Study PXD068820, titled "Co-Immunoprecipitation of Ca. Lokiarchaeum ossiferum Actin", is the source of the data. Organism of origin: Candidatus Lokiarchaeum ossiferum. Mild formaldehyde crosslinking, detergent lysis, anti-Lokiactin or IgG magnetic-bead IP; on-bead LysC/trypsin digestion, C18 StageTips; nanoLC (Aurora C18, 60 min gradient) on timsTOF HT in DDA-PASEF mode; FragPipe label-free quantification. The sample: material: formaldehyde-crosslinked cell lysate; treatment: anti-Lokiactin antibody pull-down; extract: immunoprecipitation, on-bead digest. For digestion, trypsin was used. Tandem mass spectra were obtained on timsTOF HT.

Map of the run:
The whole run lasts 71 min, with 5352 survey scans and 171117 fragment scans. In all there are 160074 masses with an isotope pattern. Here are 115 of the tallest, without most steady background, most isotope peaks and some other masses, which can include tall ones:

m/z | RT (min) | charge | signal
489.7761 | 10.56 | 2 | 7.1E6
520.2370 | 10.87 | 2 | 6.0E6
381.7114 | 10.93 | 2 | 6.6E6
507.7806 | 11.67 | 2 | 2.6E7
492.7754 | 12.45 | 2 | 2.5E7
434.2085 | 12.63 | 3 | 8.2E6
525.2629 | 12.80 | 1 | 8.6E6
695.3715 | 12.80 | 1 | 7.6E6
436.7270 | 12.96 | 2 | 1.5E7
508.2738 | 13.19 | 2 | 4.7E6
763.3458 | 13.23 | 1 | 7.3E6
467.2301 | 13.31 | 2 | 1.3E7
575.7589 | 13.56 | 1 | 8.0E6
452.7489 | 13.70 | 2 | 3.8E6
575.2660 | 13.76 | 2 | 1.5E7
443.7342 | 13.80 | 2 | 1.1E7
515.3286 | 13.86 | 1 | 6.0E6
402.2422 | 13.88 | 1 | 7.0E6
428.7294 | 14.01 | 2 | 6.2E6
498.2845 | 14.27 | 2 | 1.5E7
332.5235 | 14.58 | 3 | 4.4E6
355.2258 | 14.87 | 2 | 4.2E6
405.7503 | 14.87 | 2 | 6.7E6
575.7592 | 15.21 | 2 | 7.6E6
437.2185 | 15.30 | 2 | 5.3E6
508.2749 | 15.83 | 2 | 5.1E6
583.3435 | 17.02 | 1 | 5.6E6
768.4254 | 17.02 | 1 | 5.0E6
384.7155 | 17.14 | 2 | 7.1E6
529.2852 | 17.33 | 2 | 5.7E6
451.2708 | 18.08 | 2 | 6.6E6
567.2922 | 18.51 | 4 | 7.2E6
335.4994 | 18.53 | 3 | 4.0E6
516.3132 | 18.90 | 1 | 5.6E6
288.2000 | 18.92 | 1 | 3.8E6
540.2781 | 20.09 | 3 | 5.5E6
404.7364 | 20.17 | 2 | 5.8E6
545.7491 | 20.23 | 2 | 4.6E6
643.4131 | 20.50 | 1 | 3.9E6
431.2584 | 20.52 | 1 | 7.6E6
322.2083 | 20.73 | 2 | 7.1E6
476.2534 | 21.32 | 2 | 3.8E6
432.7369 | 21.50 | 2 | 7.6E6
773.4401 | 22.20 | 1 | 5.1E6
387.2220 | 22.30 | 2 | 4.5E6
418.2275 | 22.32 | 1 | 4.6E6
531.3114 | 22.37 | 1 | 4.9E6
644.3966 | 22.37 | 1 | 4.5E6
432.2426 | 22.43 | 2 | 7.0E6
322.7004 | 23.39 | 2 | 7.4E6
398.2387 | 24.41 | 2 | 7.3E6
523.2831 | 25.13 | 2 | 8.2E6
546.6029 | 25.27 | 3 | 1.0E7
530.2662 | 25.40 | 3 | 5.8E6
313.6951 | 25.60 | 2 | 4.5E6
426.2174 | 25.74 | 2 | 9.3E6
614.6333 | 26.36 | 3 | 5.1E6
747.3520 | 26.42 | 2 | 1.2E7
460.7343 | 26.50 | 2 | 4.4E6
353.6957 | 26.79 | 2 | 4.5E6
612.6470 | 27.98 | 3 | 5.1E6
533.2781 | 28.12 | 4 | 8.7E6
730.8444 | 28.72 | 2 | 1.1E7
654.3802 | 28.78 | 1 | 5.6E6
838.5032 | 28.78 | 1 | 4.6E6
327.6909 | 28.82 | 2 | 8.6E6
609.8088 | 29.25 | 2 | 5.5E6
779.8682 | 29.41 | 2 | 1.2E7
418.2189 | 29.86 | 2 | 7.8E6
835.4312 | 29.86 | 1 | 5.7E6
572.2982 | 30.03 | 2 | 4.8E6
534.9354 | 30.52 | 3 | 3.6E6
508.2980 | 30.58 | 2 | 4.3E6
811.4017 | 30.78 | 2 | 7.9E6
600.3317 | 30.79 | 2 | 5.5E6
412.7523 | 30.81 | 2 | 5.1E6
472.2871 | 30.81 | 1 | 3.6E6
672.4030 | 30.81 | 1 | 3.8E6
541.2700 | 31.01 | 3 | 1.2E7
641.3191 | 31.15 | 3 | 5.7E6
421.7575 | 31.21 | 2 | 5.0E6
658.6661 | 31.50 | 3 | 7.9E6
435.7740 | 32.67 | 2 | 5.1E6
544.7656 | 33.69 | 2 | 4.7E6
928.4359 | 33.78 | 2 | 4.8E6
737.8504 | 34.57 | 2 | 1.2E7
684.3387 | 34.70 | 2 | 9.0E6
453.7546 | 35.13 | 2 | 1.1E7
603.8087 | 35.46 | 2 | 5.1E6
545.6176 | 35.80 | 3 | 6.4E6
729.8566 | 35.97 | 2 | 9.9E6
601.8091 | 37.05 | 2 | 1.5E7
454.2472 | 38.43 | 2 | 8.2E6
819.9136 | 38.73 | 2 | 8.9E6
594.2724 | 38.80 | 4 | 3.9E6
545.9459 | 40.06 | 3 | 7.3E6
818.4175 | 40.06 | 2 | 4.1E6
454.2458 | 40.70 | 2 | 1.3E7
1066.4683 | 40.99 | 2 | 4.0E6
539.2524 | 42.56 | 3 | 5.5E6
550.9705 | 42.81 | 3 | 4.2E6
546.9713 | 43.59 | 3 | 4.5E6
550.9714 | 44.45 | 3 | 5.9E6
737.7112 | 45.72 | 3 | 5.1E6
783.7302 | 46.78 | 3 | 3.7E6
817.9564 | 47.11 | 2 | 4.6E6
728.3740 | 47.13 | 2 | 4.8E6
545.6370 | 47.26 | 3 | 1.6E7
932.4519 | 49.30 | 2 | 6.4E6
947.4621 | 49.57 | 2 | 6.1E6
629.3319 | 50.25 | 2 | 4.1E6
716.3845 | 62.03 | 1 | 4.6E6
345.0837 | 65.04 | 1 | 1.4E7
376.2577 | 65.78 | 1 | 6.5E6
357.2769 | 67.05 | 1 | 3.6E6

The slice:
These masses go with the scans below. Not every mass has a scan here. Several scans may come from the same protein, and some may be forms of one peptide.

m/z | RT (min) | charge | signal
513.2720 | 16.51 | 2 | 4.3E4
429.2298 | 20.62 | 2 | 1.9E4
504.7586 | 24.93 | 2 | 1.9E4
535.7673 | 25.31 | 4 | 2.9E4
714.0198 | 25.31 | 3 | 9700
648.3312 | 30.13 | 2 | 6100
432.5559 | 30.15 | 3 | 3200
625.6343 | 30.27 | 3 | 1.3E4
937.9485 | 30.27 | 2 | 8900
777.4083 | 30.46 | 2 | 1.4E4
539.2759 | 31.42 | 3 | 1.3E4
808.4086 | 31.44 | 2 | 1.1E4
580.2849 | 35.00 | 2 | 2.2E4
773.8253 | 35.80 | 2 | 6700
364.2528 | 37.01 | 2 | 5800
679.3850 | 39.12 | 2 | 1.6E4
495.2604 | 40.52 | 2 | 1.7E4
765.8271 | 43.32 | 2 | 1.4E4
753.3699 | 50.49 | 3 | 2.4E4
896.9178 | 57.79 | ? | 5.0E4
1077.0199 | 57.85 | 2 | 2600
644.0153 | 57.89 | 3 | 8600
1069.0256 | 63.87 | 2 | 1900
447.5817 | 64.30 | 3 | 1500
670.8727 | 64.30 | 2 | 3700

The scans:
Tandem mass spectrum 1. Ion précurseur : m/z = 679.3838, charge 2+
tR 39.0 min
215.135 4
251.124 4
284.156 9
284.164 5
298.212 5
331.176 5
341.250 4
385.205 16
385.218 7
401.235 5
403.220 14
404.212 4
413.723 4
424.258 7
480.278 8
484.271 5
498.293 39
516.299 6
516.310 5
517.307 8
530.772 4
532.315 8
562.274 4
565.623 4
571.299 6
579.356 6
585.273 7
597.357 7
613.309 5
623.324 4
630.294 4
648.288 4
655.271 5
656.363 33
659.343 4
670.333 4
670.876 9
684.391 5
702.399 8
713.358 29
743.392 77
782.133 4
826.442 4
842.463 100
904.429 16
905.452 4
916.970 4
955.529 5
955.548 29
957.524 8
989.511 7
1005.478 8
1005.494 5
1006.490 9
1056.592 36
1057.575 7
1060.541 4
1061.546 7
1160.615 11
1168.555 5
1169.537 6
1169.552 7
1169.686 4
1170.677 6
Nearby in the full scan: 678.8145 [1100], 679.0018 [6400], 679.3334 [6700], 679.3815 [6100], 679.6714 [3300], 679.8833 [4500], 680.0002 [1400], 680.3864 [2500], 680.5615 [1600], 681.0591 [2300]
Putative peptide: STITIVSPSVEPK - firm, 99%
From: Transcription regulator TrmB N-terminal domain-containing protein (NEF87_001274, A0ABY6HQY6)
Fragment matches:
284.16,b3-H2O
385.21,b4-H2O
403.22,b4
498.29,b5-H2O
516.30,b5
597.36,b6-H2O
656.36,y6
670.88,precursor-NH3²⁺
684.39,b7-H2O
702.40,b7
743.39,y7
842.46,y8
955.55,y9
1056.59,y10
1169.69,y11

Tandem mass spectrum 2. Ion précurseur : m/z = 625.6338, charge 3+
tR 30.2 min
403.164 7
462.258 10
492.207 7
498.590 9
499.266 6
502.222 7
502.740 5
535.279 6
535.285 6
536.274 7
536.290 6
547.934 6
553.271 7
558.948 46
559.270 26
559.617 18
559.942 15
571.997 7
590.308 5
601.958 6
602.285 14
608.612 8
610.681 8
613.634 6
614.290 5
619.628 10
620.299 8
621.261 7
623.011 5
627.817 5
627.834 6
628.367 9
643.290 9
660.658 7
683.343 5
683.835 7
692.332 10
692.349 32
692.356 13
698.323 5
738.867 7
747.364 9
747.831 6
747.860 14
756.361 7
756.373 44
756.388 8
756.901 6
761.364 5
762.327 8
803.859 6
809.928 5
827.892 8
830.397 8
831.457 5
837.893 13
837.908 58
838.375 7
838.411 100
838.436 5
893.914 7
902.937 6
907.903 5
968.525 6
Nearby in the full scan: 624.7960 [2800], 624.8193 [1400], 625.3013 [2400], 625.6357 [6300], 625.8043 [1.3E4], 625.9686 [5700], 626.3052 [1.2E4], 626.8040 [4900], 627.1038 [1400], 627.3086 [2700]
Putative peptide: AEYQENATHLQQDLSK - firm, 99%
From: Transcription regulator TrmB N-terminal domain-containing protein (NEF87_001274, A0ABY6HQY6)
Fragment matches:
462.26,y4
492.21,b4
535.29,y9²⁺
590.31,y5
601.96,y15³⁺
619.63,precursor-H2O³⁺
621.26,b5
627.83,y11²⁺
643.29,b11²⁺
683.34,y12-H2O²⁺
683.84,y12-NH3²⁺
692.35,y12²⁺
698.32,b12-H2O²⁺
747.36,y13-H2O²⁺
747.86,y13-NH3²⁺
756.37,y13²⁺
831.46,y7
837.91,y14²⁺
838.41,y14²⁺ M+1
893.91,y15-NH3²⁺
968.53,y8

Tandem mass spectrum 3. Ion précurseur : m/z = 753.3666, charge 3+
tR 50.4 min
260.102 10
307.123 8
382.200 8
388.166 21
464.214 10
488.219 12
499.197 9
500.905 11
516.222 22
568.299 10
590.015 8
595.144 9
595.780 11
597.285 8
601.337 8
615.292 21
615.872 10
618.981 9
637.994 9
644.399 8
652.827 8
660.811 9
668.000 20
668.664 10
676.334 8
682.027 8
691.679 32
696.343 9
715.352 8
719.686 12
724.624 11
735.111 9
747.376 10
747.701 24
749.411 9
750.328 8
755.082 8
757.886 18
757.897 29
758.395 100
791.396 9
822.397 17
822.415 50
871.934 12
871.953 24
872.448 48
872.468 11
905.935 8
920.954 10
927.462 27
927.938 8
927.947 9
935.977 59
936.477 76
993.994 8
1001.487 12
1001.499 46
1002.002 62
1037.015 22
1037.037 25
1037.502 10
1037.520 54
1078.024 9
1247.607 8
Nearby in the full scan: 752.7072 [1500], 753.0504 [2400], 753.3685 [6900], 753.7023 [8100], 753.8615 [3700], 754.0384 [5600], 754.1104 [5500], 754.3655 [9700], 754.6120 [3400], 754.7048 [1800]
Putative peptide: NAAMQVEPLGNSATWHVFGTK - good, 90%
From: Transcription regulator TrmB N-terminal domain-containing protein (NEF87_001274, A0ABY6HQY6)
Fragment matches:
388.17,b4
488.22,int. MQVE
499.20,b5-NH3
516.22,b5
597.29,b6-H2O
615.29,b6
652.83,y12²⁺
668.00,y18³⁺
691.68,y19³⁺
747.38,precursor-H2O³⁺
747.70,precursor-NH3³⁺
757.89,y14²⁺
822.42,y15²⁺
871.95,y16²⁺
872.45,y16²⁺ M+1
927.46,y17-NH3²⁺
935.98,y17²⁺
936.48,b9-H2O
1001.50,y18²⁺
1002.00,y18²⁺ M+1
1037.02,y19²⁺
1037.52,y19²⁺ M+1
1247.61,y11

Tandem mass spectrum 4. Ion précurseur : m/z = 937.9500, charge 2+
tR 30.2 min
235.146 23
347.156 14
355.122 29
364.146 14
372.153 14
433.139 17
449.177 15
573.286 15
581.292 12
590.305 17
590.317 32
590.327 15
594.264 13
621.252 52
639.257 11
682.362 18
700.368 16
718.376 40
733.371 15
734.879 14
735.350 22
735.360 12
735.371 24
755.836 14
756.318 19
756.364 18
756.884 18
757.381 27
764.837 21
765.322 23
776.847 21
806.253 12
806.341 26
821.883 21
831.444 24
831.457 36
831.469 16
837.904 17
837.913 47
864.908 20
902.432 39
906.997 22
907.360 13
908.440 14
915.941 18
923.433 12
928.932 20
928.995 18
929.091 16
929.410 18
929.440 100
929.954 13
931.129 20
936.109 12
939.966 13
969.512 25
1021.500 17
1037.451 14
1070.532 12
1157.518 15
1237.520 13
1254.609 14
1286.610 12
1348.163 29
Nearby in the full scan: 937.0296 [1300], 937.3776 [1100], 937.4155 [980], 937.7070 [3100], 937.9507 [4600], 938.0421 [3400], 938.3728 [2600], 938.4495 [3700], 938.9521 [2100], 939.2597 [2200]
The same neutral mass as scan 2, at another charge and at about the same time. Shared peaks include scan 2's b5, y5, y7, y13²⁺ and y14²⁺.
Putative peptide: AEYQENATHLQQDLSK - firm, 99%
From: Transcription regulator TrmB N-terminal domain-containing protein (NEF87_001274, A0ABY6HQY6)
Fragment matches:
364.15,b3
372.15,int. QEN
573.29,y5-NH3
590.32,y5
621.25,b5
700.37,y6-H2O
718.38,y6
755.84,b13-H2O²⁺
756.32,b13-NH3²⁺
756.36,y13²⁺
764.84,b13²⁺
806.34,b7
831.46,y7
837.90,y14²⁺
864.91,b15²⁺
902.43,y15²⁺
928.93,precursor-H2O²⁺
929.44,precursor-NH3²⁺
1157.52,b10

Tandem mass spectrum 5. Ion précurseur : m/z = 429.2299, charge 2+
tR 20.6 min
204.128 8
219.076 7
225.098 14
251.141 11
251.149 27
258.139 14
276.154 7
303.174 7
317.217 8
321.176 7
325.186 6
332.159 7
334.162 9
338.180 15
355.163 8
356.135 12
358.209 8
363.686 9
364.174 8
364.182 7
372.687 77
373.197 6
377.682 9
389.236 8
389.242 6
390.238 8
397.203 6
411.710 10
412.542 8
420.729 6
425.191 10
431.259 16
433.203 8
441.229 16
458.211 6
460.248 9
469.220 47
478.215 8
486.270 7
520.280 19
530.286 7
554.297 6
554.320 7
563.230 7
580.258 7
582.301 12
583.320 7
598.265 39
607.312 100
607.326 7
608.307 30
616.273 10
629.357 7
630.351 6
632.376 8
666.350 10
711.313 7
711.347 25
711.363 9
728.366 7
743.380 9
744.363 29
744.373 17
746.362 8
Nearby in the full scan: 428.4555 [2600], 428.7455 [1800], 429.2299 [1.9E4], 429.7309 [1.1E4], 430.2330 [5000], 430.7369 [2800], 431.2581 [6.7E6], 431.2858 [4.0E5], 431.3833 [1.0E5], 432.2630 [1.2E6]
Putative peptide: LHSMLEK - firm, 99%
From: Transcription regulator TrmB N-terminal domain-containing protein (NEF87_001274, A0ABY6HQY6)
Fragment matches:
225.10,int. HS
251.15,b2
276.15,y2
338.18,b3
356.14,int. HSM
363.69,y6-H2O²⁺
364.17,y6-NH3²⁺
372.69,y6²⁺
389.24,y3
441.23,a4
469.22,b4
520.28,y4
582.30,b5
607.31,y5
711.35,b6
744.37,y6

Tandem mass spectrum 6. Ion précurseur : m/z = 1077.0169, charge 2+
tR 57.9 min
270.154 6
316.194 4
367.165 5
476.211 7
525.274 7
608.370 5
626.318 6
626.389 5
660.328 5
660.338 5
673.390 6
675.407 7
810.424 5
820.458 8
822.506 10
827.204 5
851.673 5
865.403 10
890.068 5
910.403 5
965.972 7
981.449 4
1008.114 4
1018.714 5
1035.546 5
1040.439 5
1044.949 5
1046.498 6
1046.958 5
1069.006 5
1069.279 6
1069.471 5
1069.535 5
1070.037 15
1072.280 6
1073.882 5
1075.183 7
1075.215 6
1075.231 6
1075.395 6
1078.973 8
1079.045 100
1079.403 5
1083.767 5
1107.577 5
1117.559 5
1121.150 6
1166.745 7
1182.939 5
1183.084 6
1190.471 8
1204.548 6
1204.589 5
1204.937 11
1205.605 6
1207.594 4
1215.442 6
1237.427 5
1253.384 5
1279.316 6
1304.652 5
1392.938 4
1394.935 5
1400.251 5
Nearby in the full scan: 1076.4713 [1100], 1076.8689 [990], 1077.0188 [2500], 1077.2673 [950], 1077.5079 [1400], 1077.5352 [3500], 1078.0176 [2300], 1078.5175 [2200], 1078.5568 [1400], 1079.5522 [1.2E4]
Putative peptide: FLYTTSWDM(ox)ATFGEIVQK - good, 90%
From: Transcription regulator TrmB N-terminal domain-containing protein (NEF87_001274, A0ABY6HQY6)
Fragment matches:
525.27,b4
626.32,b5
673.39,y6
820.46,y7
865.40,y15²⁺

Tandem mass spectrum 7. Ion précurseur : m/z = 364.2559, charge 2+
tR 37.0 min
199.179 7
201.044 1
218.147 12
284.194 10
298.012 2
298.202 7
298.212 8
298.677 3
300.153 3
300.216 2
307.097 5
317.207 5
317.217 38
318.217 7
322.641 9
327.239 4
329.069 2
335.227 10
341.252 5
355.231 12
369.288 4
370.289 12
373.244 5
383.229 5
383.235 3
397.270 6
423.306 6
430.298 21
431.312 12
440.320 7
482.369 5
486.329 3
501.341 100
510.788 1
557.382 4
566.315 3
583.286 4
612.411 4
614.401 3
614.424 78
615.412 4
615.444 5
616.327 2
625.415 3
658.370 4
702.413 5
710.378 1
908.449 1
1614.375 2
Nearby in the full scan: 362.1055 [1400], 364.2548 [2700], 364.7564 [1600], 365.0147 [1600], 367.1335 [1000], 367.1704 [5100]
Putative peptide: LLALVAK - firm, 99%
From: Ribose 1,5-bisphosphate isomerase (NEF87_003641, A0ABY6HXR0)
Fragment matches:
199.18,a2
218.15,y2
284.19,int. ALV
298.21,b3
317.22,y3
355.23,int. ALVA
430.30,y4
501.34,y5
614.42,y6

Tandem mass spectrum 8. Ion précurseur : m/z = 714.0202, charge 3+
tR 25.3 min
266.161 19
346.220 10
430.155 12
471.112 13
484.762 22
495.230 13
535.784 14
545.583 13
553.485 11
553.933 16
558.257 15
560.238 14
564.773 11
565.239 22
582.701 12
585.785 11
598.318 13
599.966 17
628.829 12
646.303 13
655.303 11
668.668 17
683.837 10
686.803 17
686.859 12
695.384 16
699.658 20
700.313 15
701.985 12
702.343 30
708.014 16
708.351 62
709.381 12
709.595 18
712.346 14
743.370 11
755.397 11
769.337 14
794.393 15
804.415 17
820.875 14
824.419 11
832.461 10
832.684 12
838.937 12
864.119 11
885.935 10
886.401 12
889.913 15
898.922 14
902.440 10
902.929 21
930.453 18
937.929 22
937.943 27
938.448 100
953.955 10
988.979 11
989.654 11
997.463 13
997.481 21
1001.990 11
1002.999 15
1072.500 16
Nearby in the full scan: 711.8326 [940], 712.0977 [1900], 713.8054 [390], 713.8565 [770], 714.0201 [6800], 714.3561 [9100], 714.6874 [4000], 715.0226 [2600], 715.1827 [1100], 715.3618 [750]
Against scan 4, the neutral mass is about 265.15 Da heavier. Shared peaks include scan 4's y15²⁺. Shifted by that mass, divided by the ion's charge: that scan's b5 to 886.40 (b7 here), b15²⁺ to 997.46 (b17²⁺ here).
Putative peptide: HKAEYQENATHLQQDLSK - good, 90%
From: Transcription regulator TrmB N-terminal domain-containing protein (NEF87_001274, A0ABY6HQY6)
Fragment matches:
266.16,b2
484.76,y8²⁺
646.30,b11-H2O²⁺
655.30,b11²⁺
683.84,y12-NH3²⁺
708.01,precursor-H2O³⁺
708.35,precursor-NH3³⁺
886.40,b7
902.44,y15²⁺
937.94,y16²⁺
953.96,b16²⁺
997.46,b17²⁺
1001.99,y17²⁺

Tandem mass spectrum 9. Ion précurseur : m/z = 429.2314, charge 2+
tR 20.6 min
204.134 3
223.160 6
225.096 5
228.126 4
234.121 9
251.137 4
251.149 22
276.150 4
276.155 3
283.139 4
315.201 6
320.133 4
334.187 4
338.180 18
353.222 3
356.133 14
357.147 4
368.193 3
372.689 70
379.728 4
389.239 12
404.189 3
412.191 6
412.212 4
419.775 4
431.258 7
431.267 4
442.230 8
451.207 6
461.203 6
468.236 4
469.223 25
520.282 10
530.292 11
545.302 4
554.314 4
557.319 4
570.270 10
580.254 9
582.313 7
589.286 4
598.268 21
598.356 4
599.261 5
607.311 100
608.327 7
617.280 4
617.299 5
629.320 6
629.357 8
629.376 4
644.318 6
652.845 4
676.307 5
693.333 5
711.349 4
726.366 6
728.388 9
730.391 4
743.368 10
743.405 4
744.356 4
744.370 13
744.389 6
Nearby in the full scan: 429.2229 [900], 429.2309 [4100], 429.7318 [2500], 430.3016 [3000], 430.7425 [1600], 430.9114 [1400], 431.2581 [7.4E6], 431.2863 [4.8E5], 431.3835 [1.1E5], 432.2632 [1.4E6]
Same precursor as scan 5 and at about the same time. Shared peaks include scan 5's b4, b6, y2, y3, y4, y5, y6 and y6²⁺.
Putative peptide: LHSMLEK - firm, 99%
From: Transcription regulator TrmB N-terminal domain-containing protein (NEF87_001274, A0ABY6HQY6)
Fragment matches:
225.10,int. HS
251.15,b2
276.16,y2
338.18,b3
372.69,y6²⁺
389.24,y3
461.20,int. SMLE
469.22,b4
520.28,y4
607.31,y5
693.33,b6-H2O
711.35,b6
726.37,y6-H2O
744.37,y6

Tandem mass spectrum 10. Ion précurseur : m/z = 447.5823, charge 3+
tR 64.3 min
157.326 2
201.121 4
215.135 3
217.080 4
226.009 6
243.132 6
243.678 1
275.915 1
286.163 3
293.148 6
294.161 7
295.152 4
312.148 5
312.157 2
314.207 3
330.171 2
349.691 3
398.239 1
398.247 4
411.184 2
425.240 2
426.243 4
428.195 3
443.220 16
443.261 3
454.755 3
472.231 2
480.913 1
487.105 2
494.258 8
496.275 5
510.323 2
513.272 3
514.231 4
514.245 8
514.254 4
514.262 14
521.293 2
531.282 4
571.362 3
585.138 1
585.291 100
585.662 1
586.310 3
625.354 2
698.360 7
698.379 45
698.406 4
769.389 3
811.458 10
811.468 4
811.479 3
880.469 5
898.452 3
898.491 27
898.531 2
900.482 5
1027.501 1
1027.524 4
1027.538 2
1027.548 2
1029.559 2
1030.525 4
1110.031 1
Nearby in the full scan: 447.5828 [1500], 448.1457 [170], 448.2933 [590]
Putative peptide: SLLESIIAAMHR - firm, 99%
From: Transcription regulator TrmB N-terminal domain-containing protein (NEF87_001274, A0ABY6HQY6)
Fragment matches:
201.12,b2
217.08,int. ES
243.13,int. LE
293.15,y5²⁺
295.15,y2-NH3
314.21,b3
349.69,y6²⁺
425.24,b4-H2O
443.22,y3
514.25,y4
514.26,y9²⁺
585.29,y5
625.35,b6-H2O
698.38,y6
811.46,y7
880.47,y8-H2O
898.49,y8
898.53,b9
1027.54,y9
1029.56,b10

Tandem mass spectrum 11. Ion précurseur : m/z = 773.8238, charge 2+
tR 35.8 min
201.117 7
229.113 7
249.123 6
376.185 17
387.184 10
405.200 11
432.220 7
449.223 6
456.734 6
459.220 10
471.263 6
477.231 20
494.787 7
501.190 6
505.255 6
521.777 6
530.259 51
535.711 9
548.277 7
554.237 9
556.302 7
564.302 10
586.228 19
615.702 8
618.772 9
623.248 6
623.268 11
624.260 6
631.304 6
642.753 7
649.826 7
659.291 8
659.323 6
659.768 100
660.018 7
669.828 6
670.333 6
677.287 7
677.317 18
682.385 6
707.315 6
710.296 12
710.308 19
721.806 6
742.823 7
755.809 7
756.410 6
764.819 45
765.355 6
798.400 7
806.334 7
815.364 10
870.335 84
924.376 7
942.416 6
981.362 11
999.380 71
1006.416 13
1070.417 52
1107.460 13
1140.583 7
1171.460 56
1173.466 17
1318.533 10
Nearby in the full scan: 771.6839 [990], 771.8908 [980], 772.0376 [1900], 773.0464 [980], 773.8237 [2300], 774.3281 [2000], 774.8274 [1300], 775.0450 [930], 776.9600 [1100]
Putative peptide: DLFTAEC(cam)SAM(ox)EEK - firm, 99%
From: Transcription regulator TrmB N-terminal domain-containing protein (NEF87_001274, A0ABY6HQY6)
Fragment matches:
249.12,int. FT
376.19,b3
387.18,y3-H2O
405.20,y3
459.22,b4-H2O
477.23,b4
530.26,b5-H2O
535.71,y9²⁺
548.28,b5
554.24,y10-CH4SO²⁺
586.23,y10²⁺
623.27,y5
659.77,y11²⁺
677.32,b6
707.32,y12-H2O²⁺
710.31,y6
764.82,precursor-H2O²⁺
806.33,y7-CH4SO
870.34,y7
924.38,b8
981.36,y8-H2O
999.38,y8
1006.42,y9-CH4SO
1070.42,y9
1107.46,y10-CH4SO
1171.46,y10
1318.53,y11

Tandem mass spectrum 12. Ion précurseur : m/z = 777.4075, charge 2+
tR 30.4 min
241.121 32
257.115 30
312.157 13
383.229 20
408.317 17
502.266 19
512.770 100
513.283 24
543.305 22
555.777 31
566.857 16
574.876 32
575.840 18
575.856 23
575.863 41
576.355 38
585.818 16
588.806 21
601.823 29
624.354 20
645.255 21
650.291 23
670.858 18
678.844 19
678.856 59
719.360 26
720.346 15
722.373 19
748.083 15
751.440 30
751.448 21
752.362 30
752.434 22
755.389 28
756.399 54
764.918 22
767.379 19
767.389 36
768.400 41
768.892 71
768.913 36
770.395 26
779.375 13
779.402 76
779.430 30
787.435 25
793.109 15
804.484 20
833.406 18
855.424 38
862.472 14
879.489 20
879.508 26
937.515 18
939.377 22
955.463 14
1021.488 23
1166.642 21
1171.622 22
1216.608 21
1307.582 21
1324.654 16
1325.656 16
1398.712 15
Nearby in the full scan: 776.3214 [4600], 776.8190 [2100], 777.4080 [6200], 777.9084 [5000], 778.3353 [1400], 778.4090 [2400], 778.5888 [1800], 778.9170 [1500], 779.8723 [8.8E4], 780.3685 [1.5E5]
Putative peptide: VISTETRPFYQGR - tentative, 60%
From: Ribose 1,5-bisphosphate isomerase (NEF87_003641, A0ABY6HXR0), if the peptide is right
Fragment matches:
383.23,b4-H2O
512.77,y8²⁺
588.81,b10-H2O²⁺
719.36,y12-NH3²⁺
767.38,y6
768.40,precursor-H2O²⁺
768.89,precursor-NH3²⁺
770.40,b7-NH3
787.44,b7
1324.65,y11-NH3
1325.66,y11-NH3 M+1

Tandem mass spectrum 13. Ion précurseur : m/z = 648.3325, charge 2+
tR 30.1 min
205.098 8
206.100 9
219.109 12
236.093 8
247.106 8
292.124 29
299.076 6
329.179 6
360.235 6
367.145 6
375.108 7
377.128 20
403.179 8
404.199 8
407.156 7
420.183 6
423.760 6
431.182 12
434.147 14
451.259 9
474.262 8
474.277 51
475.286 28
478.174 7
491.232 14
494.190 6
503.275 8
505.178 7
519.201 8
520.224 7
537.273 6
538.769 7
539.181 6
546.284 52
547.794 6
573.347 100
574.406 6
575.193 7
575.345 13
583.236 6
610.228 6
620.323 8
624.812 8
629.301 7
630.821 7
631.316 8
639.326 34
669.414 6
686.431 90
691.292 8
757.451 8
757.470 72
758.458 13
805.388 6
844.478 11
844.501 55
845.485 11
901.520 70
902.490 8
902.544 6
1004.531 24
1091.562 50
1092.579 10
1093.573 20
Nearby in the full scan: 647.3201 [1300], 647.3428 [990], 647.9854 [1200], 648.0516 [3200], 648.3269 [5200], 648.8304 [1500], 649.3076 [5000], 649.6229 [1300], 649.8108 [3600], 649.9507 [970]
Putative peptide: GFSCGSAIVGGGKR - firm, 99%
Fragment matches:
205.10,b2
329.18,int. GSAI
360.24,y3
377.13,b4-H2O
434.15,b5-H2O
451.26,y10²⁺
474.28,y5
537.27,y12-H2O²⁺
546.28,y12²⁺
573.35,y6
610.23,b7
639.33,precursor-H2O²⁺
686.43,y7
757.47,y8
844.50,y9
901.52,y10
1004.53,y11
1091.56,y12

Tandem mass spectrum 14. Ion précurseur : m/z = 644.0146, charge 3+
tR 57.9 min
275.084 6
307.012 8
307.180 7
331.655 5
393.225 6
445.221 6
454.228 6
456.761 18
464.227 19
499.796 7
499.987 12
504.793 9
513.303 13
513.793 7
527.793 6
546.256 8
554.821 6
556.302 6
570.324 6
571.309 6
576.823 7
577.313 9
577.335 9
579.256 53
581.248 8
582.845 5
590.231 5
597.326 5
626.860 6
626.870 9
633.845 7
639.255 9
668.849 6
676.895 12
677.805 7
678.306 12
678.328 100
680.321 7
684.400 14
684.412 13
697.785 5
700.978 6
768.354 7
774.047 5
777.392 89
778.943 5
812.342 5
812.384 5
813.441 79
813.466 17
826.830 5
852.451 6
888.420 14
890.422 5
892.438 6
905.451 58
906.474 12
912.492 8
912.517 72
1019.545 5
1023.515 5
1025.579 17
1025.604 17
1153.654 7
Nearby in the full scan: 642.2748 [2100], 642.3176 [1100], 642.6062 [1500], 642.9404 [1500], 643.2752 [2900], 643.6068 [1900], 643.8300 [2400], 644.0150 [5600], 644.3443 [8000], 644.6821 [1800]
Putative peptide: KLSNAGIEVIQVVDSAMR - firm, 99%
From: Ribose 1,5-bisphosphate isomerase (NEF87_003641, A0ABY6HXR0)
Fragment matches:
456.76,b9²⁺
464.23,y4
504.79,b10-NH3²⁺
513.30,b10²⁺
571.31,b6
577.34,b11²⁺
579.26,y5
626.87,b12²⁺
678.33,y6
684.40,b7
777.39,y7
813.44,b8
888.42,y8-NH3
905.45,y8
912.52,b9
1025.60,b10
1153.65,b11

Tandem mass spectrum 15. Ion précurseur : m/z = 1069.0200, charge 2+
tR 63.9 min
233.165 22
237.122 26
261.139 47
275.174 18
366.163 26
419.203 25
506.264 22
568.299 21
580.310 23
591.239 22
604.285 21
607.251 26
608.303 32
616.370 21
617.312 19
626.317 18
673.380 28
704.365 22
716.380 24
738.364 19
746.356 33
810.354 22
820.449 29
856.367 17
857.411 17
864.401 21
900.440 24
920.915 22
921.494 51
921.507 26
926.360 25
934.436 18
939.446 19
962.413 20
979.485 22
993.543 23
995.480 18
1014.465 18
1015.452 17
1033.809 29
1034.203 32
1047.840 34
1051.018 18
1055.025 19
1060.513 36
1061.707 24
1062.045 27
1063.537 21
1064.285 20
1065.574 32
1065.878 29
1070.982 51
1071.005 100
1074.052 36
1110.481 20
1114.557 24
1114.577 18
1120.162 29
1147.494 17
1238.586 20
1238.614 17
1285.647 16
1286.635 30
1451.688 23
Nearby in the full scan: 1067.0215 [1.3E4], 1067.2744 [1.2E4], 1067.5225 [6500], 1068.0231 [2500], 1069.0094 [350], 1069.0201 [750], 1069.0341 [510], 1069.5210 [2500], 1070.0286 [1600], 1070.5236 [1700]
Against scan 6, the neutral mass is about 15.99 Da lighter. Shared peaks include that scan's b5, y6 and y7. Shifted by that mass, divided by the ion's charge: that scan's y15²⁺ to 857.41.
Putative peptide: FLYTTSWDMATFGEIVQK - firm, 99%
From: Transcription regulator TrmB N-terminal domain-containing protein (NEF87_001274, A0ABY6HQY6)
Fragment matches:
233.17,a2
275.17,y2
608.30,b5-H2O
616.37,y5
626.32,b5
673.38,y6
820.45,y7
857.41,y15²⁺
921.51,y8
995.48,y17²⁺
1014.47,b8
1060.51,precursor-NH3²⁺
1238.61,y11

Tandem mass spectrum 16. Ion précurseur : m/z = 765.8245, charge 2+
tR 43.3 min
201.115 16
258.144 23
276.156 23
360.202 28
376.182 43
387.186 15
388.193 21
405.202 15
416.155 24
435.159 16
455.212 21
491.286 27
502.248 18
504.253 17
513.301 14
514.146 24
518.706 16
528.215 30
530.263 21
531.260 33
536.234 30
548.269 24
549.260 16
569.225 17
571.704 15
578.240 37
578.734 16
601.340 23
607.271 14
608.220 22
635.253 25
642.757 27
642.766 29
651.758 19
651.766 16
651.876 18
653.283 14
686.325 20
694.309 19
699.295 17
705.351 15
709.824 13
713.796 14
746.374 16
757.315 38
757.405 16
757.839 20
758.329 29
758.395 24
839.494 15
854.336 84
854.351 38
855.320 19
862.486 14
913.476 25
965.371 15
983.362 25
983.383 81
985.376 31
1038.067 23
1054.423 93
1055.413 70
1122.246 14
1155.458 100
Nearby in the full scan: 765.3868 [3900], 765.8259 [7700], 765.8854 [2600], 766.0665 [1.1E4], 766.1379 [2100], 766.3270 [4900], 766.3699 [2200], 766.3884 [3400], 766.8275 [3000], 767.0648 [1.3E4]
Compared with scan 11, this peptide measures about 16.00 Da lighter. The peaks in common include scan 11's b3, b5 and y3. Moved by the same mass: that scan's y5 to 607.27, y6 to 694.31, y7 to 854.34, y8 to 983.38, y9 to 1054.42.
Putative peptide: DLFTAEC(cam)SAMEEK - firm, 99%
From: Transcription regulator TrmB N-terminal domain-containing protein (NEF87_001274, A0ABY6HQY6)
Fragment matches:
258.14,y2-H2O
276.16,y2
376.18,b3
387.19,y3-H2O
405.20,y3
518.71,y9-H2O²⁺
530.26,b5-H2O
536.23,y4
548.27,b5
569.23,y10-H2O²⁺
578.24,y10²⁺
607.27,y5
642.77,y11-H2O²⁺
651.77,y11²⁺
694.31,y6
699.30,y12-H2O²⁺
757.32,precursor-NH3²⁺
854.34,y7
965.37,y8-H2O
983.38,y8
1054.42,y9
1155.46,y10

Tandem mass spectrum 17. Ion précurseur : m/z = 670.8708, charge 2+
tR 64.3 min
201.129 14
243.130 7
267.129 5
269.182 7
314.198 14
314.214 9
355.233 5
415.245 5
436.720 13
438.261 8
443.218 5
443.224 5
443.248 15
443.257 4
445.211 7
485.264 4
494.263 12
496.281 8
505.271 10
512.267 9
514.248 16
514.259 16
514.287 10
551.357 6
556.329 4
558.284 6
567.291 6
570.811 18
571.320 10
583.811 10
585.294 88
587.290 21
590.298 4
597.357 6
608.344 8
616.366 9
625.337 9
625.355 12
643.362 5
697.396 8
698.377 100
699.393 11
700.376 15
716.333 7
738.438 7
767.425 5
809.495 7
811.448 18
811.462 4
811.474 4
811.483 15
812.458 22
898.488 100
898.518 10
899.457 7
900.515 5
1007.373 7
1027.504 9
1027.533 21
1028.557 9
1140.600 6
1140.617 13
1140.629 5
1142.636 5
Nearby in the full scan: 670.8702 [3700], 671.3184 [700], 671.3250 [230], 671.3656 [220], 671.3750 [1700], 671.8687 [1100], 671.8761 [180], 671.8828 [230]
Same neutral mass as scan 10, in a different charge state and at about the same time. Shared peaks include that scan's b9, y3, y4, y5, y6, y7, y8 and y9.
Putative peptide: SLLESIIAAMHR - firm, 99%
From: Transcription regulator TrmB N-terminal domain-containing protein (NEF87_001274, A0ABY6HQY6)
Fragment matches:
314.21,b3
443.22,y3
443.25,b4
505.27,y9-H2O²⁺
512.27,b5-H2O
514.26,y4
570.81,y10²⁺
583.81,b11²⁺
585.29,y5
625.36,b6-H2O
643.36,b6
698.38,y6
738.44,b7-H2O
811.46,y7
898.49,y8
898.52,b9
1027.53,y9
1140.62,y10

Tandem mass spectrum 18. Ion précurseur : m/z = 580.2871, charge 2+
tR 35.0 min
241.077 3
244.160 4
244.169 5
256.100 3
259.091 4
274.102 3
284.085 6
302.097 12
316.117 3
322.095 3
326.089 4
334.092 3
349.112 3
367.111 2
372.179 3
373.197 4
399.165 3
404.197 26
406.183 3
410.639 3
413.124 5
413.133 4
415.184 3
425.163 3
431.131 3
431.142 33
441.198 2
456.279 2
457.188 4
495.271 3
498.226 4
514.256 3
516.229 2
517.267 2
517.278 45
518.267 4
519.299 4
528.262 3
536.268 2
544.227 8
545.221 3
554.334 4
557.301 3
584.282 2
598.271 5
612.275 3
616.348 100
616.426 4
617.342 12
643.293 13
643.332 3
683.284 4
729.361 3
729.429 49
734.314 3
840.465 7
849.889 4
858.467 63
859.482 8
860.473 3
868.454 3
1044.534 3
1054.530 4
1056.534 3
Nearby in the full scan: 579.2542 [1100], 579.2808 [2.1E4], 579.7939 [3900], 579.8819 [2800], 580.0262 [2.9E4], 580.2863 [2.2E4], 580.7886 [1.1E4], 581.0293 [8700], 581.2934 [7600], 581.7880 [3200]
Putative peptide: DGEEIVLC(cam)PK - firm, 99%
From: Transcription regulator TrmB N-terminal domain-containing protein (NEF87_001274, A0ABY6HQY6)
Fragment matches:
244.17,y2
259.09,int. EE
274.10,a3
284.09,b3-H2O
302.10,b3
372.18,int. EEI
404.20,y3
413.13,b4-H2O
431.14,b4
514.26,y9-NH3²⁺
516.23,a5
517.28,y4
544.23,b5
616.35,y5
643.29,b6
729.43,y6
840.47,y7-H2O
858.47,y7
1044.53,y9

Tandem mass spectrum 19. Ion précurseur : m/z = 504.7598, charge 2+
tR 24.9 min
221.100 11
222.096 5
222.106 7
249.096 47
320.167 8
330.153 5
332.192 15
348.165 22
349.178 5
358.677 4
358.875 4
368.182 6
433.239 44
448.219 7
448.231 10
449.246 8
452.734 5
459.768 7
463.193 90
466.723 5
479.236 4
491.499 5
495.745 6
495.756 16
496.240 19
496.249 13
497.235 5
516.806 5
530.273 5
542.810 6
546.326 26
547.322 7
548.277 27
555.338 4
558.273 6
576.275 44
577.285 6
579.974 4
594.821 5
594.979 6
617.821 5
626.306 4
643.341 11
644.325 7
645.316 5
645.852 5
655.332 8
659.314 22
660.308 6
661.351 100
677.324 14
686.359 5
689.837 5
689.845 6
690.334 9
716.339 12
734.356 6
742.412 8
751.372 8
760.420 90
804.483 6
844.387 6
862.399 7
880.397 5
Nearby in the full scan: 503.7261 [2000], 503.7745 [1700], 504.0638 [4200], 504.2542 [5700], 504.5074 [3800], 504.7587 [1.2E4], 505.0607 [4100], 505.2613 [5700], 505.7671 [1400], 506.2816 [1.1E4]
Putative peptide: (pyro)-QHVDLTGQK - firm, 99%
From: Transcription regulator TrmB N-terminal domain-containing protein (NEF87_001274, A0ABY6HQY6)
Fragment matches:
221.10,a2
249.10,b2
320.17,a3
330.15,b3-H2O
332.19,y3
348.17,b3
358.68,b7-H2O²⁺
433.24,y4
449.25,y8²⁺
463.19,b4
495.76,precursor-H2O²⁺
496.25,precursor-NH3²⁺
546.33,y5
558.27,b5-H2O
576.28,b5
643.34,y6-H2O
644.33,y6-NH3
659.31,b6-H2O
660.31,b6-NH3
661.35,y6
677.32,b6
716.34,b7-H2O
734.36,b7
742.41,y7-H2O
760.42,y7
844.39,b8-H2O
862.40,b8

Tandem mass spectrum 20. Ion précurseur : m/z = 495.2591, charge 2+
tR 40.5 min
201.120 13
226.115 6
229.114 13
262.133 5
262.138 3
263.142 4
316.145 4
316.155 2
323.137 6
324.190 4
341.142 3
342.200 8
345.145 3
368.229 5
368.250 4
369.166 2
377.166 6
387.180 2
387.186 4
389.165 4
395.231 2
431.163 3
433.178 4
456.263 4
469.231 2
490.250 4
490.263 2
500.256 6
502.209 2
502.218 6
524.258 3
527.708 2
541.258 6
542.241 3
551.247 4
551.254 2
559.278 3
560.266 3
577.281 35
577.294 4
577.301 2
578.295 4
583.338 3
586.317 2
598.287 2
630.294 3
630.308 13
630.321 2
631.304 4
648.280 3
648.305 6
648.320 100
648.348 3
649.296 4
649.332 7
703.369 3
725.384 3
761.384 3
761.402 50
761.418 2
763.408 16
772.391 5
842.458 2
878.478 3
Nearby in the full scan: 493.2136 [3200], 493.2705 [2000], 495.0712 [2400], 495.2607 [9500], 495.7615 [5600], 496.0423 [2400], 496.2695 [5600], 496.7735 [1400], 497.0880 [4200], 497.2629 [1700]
Putative peptide: DLIASLDDK - firm, 99%
From: Transcription regulator TrmB N-terminal domain-containing protein (NEF87_001274, A0ABY6HQY6)
Fragment matches:
201.12,a2
229.11,b2
262.14,y2
316.16,y6-NH3²⁺
324.19,b3-H2O
342.20,b3
377.17,y3
387.19,int. ASLD
395.23,b4-H2O
490.25,y4
559.28,y5-H2O
577.28,y5
630.31,y6-H2O
648.32,y6
761.40,y7

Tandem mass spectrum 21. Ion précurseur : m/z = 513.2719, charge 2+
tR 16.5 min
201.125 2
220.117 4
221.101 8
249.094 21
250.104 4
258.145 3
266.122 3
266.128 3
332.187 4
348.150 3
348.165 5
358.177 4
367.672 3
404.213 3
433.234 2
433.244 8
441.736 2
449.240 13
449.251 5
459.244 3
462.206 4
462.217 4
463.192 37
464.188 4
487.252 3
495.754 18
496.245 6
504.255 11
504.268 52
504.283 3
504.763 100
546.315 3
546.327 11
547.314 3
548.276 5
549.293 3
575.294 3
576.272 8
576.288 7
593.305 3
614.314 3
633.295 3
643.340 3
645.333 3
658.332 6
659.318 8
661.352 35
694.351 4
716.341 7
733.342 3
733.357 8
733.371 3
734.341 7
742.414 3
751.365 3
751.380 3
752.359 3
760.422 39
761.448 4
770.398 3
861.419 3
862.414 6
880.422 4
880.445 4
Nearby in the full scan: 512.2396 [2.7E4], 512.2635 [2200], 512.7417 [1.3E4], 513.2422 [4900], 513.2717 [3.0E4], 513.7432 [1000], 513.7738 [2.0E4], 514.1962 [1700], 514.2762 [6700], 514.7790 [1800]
Against scan 19, the neutral mass is about 17.02 Da heavier. Recurring here: that scan's y3, y4, y5, y6, y7 and y8²⁺. Shifted by that mass: that scan's b2 to 266.12, b5 to 593.31, b6 to 694.35, b7 to 751.38.
Putative peptide: QHVDLTGQK - firm, 99%
From: Transcription regulator TrmB N-terminal domain-containing protein (NEF87_001274, A0ABY6HQY6)
Fragment matches:
249.09,b2-NH3
258.15,y2-NH3
266.12,b2
332.19,y3
348.17,b3-NH3
367.67,b7-NH3²⁺
433.24,y4
449.24,y8²⁺
462.21,b4-H2O
463.19,b4-NH3
504.27,precursor-H2O²⁺
504.76,precursor-NH3²⁺
546.33,y5
575.29,b5-H2O
576.27,b5-NH3
593.31,b5
643.34,y6-H2O
661.35,y6
694.35,b6
733.36,b7-H2O
734.34,b7-NH3
742.41,y7-H2O
751.38,b7
760.42,y7
861.42,b8-H2O
862.41,b8-NH3
880.45,y8-NH3

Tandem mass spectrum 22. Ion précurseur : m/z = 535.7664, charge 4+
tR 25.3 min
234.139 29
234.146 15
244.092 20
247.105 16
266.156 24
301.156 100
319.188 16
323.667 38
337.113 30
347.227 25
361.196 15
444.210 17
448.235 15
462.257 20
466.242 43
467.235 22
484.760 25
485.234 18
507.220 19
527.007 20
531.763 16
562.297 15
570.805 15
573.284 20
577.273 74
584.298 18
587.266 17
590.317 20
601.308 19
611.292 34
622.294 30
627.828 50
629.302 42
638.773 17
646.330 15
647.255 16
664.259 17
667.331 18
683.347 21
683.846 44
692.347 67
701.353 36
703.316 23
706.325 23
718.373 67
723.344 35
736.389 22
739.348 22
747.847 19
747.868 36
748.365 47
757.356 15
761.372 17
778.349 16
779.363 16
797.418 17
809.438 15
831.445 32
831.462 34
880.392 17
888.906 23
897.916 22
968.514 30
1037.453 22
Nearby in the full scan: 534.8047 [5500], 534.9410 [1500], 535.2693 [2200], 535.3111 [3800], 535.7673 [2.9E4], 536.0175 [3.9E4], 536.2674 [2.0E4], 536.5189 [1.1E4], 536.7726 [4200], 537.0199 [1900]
Compared with scan 4, the neutral mass is about 265.15 Da heavier. The peaks in common include that scan's y5, y6 and y7. Moved by the same mass: scan 4's b3 to 629.30 (b5 here).
Putative peptide: HKAEYQENATHLQQDLSK - firm, 99%
From: Transcription regulator TrmB N-terminal domain-containing protein (NEF87_001274, A0ABY6HQY6)
Fragment matches:
234.15,y2
244.09,int. EN
266.16,b2
319.19,b3-H2O
347.23,y3
444.21,int. QDLS
448.24,b4-H2O
462.26,y4
466.24,b4
484.76,y8²⁺
485.23,int. LQQD
562.30,y10-NH3²⁺
570.81,y10²⁺
573.28,y5-NH3
590.32,y5
601.31,a5
611.29,b5-H2O
627.83,y11²⁺
629.30,b5
683.35,y12-H2O²⁺
683.85,y12-NH3²⁺
692.35,y12²⁺
701.35,y6-NH3
703.32,b12-NH3²⁺
718.37,y6
739.35,b6-H2O
747.87,y13-NH3²⁺
748.37,y13-NH3²⁺ M+1
757.36,b6
831.46,y7
888.91,b15-NH3²⁺
968.51,y8

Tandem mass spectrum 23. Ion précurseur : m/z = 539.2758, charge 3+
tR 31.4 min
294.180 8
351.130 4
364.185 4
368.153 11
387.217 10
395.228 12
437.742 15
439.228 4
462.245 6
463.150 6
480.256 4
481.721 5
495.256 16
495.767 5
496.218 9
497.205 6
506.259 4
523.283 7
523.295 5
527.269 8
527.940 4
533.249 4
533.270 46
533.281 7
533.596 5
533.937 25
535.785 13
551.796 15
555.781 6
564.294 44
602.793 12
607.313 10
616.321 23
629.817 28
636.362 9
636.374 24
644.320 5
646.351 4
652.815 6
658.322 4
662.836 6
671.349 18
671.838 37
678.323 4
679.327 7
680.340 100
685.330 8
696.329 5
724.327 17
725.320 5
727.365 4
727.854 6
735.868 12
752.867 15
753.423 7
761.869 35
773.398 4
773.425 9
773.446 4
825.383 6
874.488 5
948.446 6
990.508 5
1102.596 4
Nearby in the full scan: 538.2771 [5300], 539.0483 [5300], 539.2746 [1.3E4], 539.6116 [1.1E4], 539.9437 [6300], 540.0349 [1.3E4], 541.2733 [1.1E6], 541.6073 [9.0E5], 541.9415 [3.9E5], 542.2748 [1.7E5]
Putative peptide: QQQEIDTHIQTFK - firm, 99%
From: Transcription regulator TrmB N-terminal domain-containing protein (NEF87_001274, A0ABY6HQY6)
Fragment matches:
294.18,y2
368.15,b3-NH3
387.22,y6²⁺
395.23,y3
437.74,y7²⁺
480.26,int. THIQ
481.72,b8-H2O²⁺
495.26,y8²⁺
496.22,b4-H2O
497.21,b4-NH3
506.26,y4-NH3
523.28,y4
533.27,precursor-H2O³⁺
533.60,precursor-NH3³⁺
551.80,y9²⁺
602.79,b10-NH3²⁺
607.31,y10-H2O²⁺
616.32,y10²⁺
636.37,y5
652.82,b11-H2O²⁺
671.35,y11-H2O²⁺
671.84,y11-NH3²⁺
680.34,y11²⁺
724.33,b6-H2O
725.32,b6-NH3
735.87,y12-NH3²⁺
773.43,y6
825.38,b7-H2O
874.49,y7
1102.60,y9

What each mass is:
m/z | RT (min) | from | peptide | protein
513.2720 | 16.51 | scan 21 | QHVDLTGQK | Transcription regulator TrmB N-terminal domain-containing protein (A0ABY6HQY6)
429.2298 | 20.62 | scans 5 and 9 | LHSMLEK | Transcription regulator TrmB N-terminal domain-containing protein (A0ABY6HQY6)
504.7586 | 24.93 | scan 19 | (pyro)-QHVDLTGQK | Transcription regulator TrmB N-terminal domain-containing protein (A0ABY6HQY6)
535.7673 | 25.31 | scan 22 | HKAEYQENATHLQQDLSK | Transcription regulator TrmB N-terminal domain-containing protein (A0ABY6HQY6)
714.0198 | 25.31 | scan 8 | HKAEYQENATHLQQDLSK | Transcription regulator TrmB N-terminal domain-containing protein (A0ABY6HQY6)
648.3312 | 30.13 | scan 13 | GFSCGSAIVGGGKR | -
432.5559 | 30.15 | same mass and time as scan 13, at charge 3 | GFSCGSAIVGGGKR | -
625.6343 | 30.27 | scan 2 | AEYQENATHLQQDLSK | Transcription regulator TrmB N-terminal domain-containing protein (A0ABY6HQY6)
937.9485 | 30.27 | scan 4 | AEYQENATHLQQDLSK | Transcription regulator TrmB N-terminal domain-containing protein (A0ABY6HQY6)
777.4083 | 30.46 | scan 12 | VISTETRPFYQGR (uncertain) | Ribose 1,5-bisphosphate isomerase (A0ABY6HXR0), if the peptide is right
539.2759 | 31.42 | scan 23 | QQQEIDTHIQTFK | Transcription regulator TrmB N-terminal domain-containing protein (A0ABY6HQY6)
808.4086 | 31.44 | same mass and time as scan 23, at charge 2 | QQQEIDTHIQTFK | Transcription regulator TrmB N-terminal domain-containing protein (A0ABY6HQY6)
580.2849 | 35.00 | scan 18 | DGEEIVLC(cam)PK | Transcription regulator TrmB N-terminal domain-containing protein (A0ABY6HQY6)
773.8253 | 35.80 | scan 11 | DLFTAEC(cam)SAM(ox)EEK | Transcription regulator TrmB N-terminal domain-containing protein (A0ABY6HQY6)
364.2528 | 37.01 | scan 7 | LLALVAK | Ribose 1,5-bisphosphate isomerase (A0ABY6HXR0)
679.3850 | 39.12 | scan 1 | STITIVSPSVEPK | Transcription regulator TrmB N-terminal domain-containing protein (A0ABY6HQY6)
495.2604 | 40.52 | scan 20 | DLIASLDDK | Transcription regulator TrmB N-terminal domain-containing protein (A0ABY6HQY6)
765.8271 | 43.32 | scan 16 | DLFTAEC(cam)SAMEEK | Transcription regulator TrmB N-terminal domain-containing protein (A0ABY6HQY6)
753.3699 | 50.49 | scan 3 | NAAMQVEPLGNSATWHVFGTK | Transcription regulator TrmB N-terminal domain-containing protein (A0ABY6HQY6)
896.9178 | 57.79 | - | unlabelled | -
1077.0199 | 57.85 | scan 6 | FLYTTSWDM(ox)ATFGEIVQK | Transcription regulator TrmB N-terminal domain-containing protein (A0ABY6HQY6)
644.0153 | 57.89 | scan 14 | KLSNAGIEVIQVVDSAMR | Ribose 1,5-bisphosphate isomerase (A0ABY6HXR0)
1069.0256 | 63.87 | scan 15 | FLYTTSWDMATFGEIVQK | Transcription regulator TrmB N-terminal domain-containing protein (A0ABY6HQY6)
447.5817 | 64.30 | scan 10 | SLLESIIAAMHR | Transcription regulator TrmB N-terminal domain-containing protein (A0ABY6HQY6)
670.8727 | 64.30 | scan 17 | SLLESIIAAMHR | Transcription regulator TrmB N-terminal domain-containing protein (A0ABY6HQY6)

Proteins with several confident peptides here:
- Scans 1, 2, 3, 4, 5, 6, 8, 9, 10, 11, 15, 16, 17, 18, 19, 20, 21, 22 and 23: 12 peptides of Transcription regulator TrmB N-terminal domain-containing protein (NEF87_001274, A0ABY6HQY6). These scans cover residues 789-857, 900-932, 935-947, 964-981 and 1005-1014 of its 1050 residues.
- Scans 7 and 14: 2 peptides of Ribose 1,5-bisphosphate isomerase (NEF87_003641, A0ABY6HXR0). These scans cover residues 171-188 and 220-226 of its 329 residues. Scan 12 may belong here too.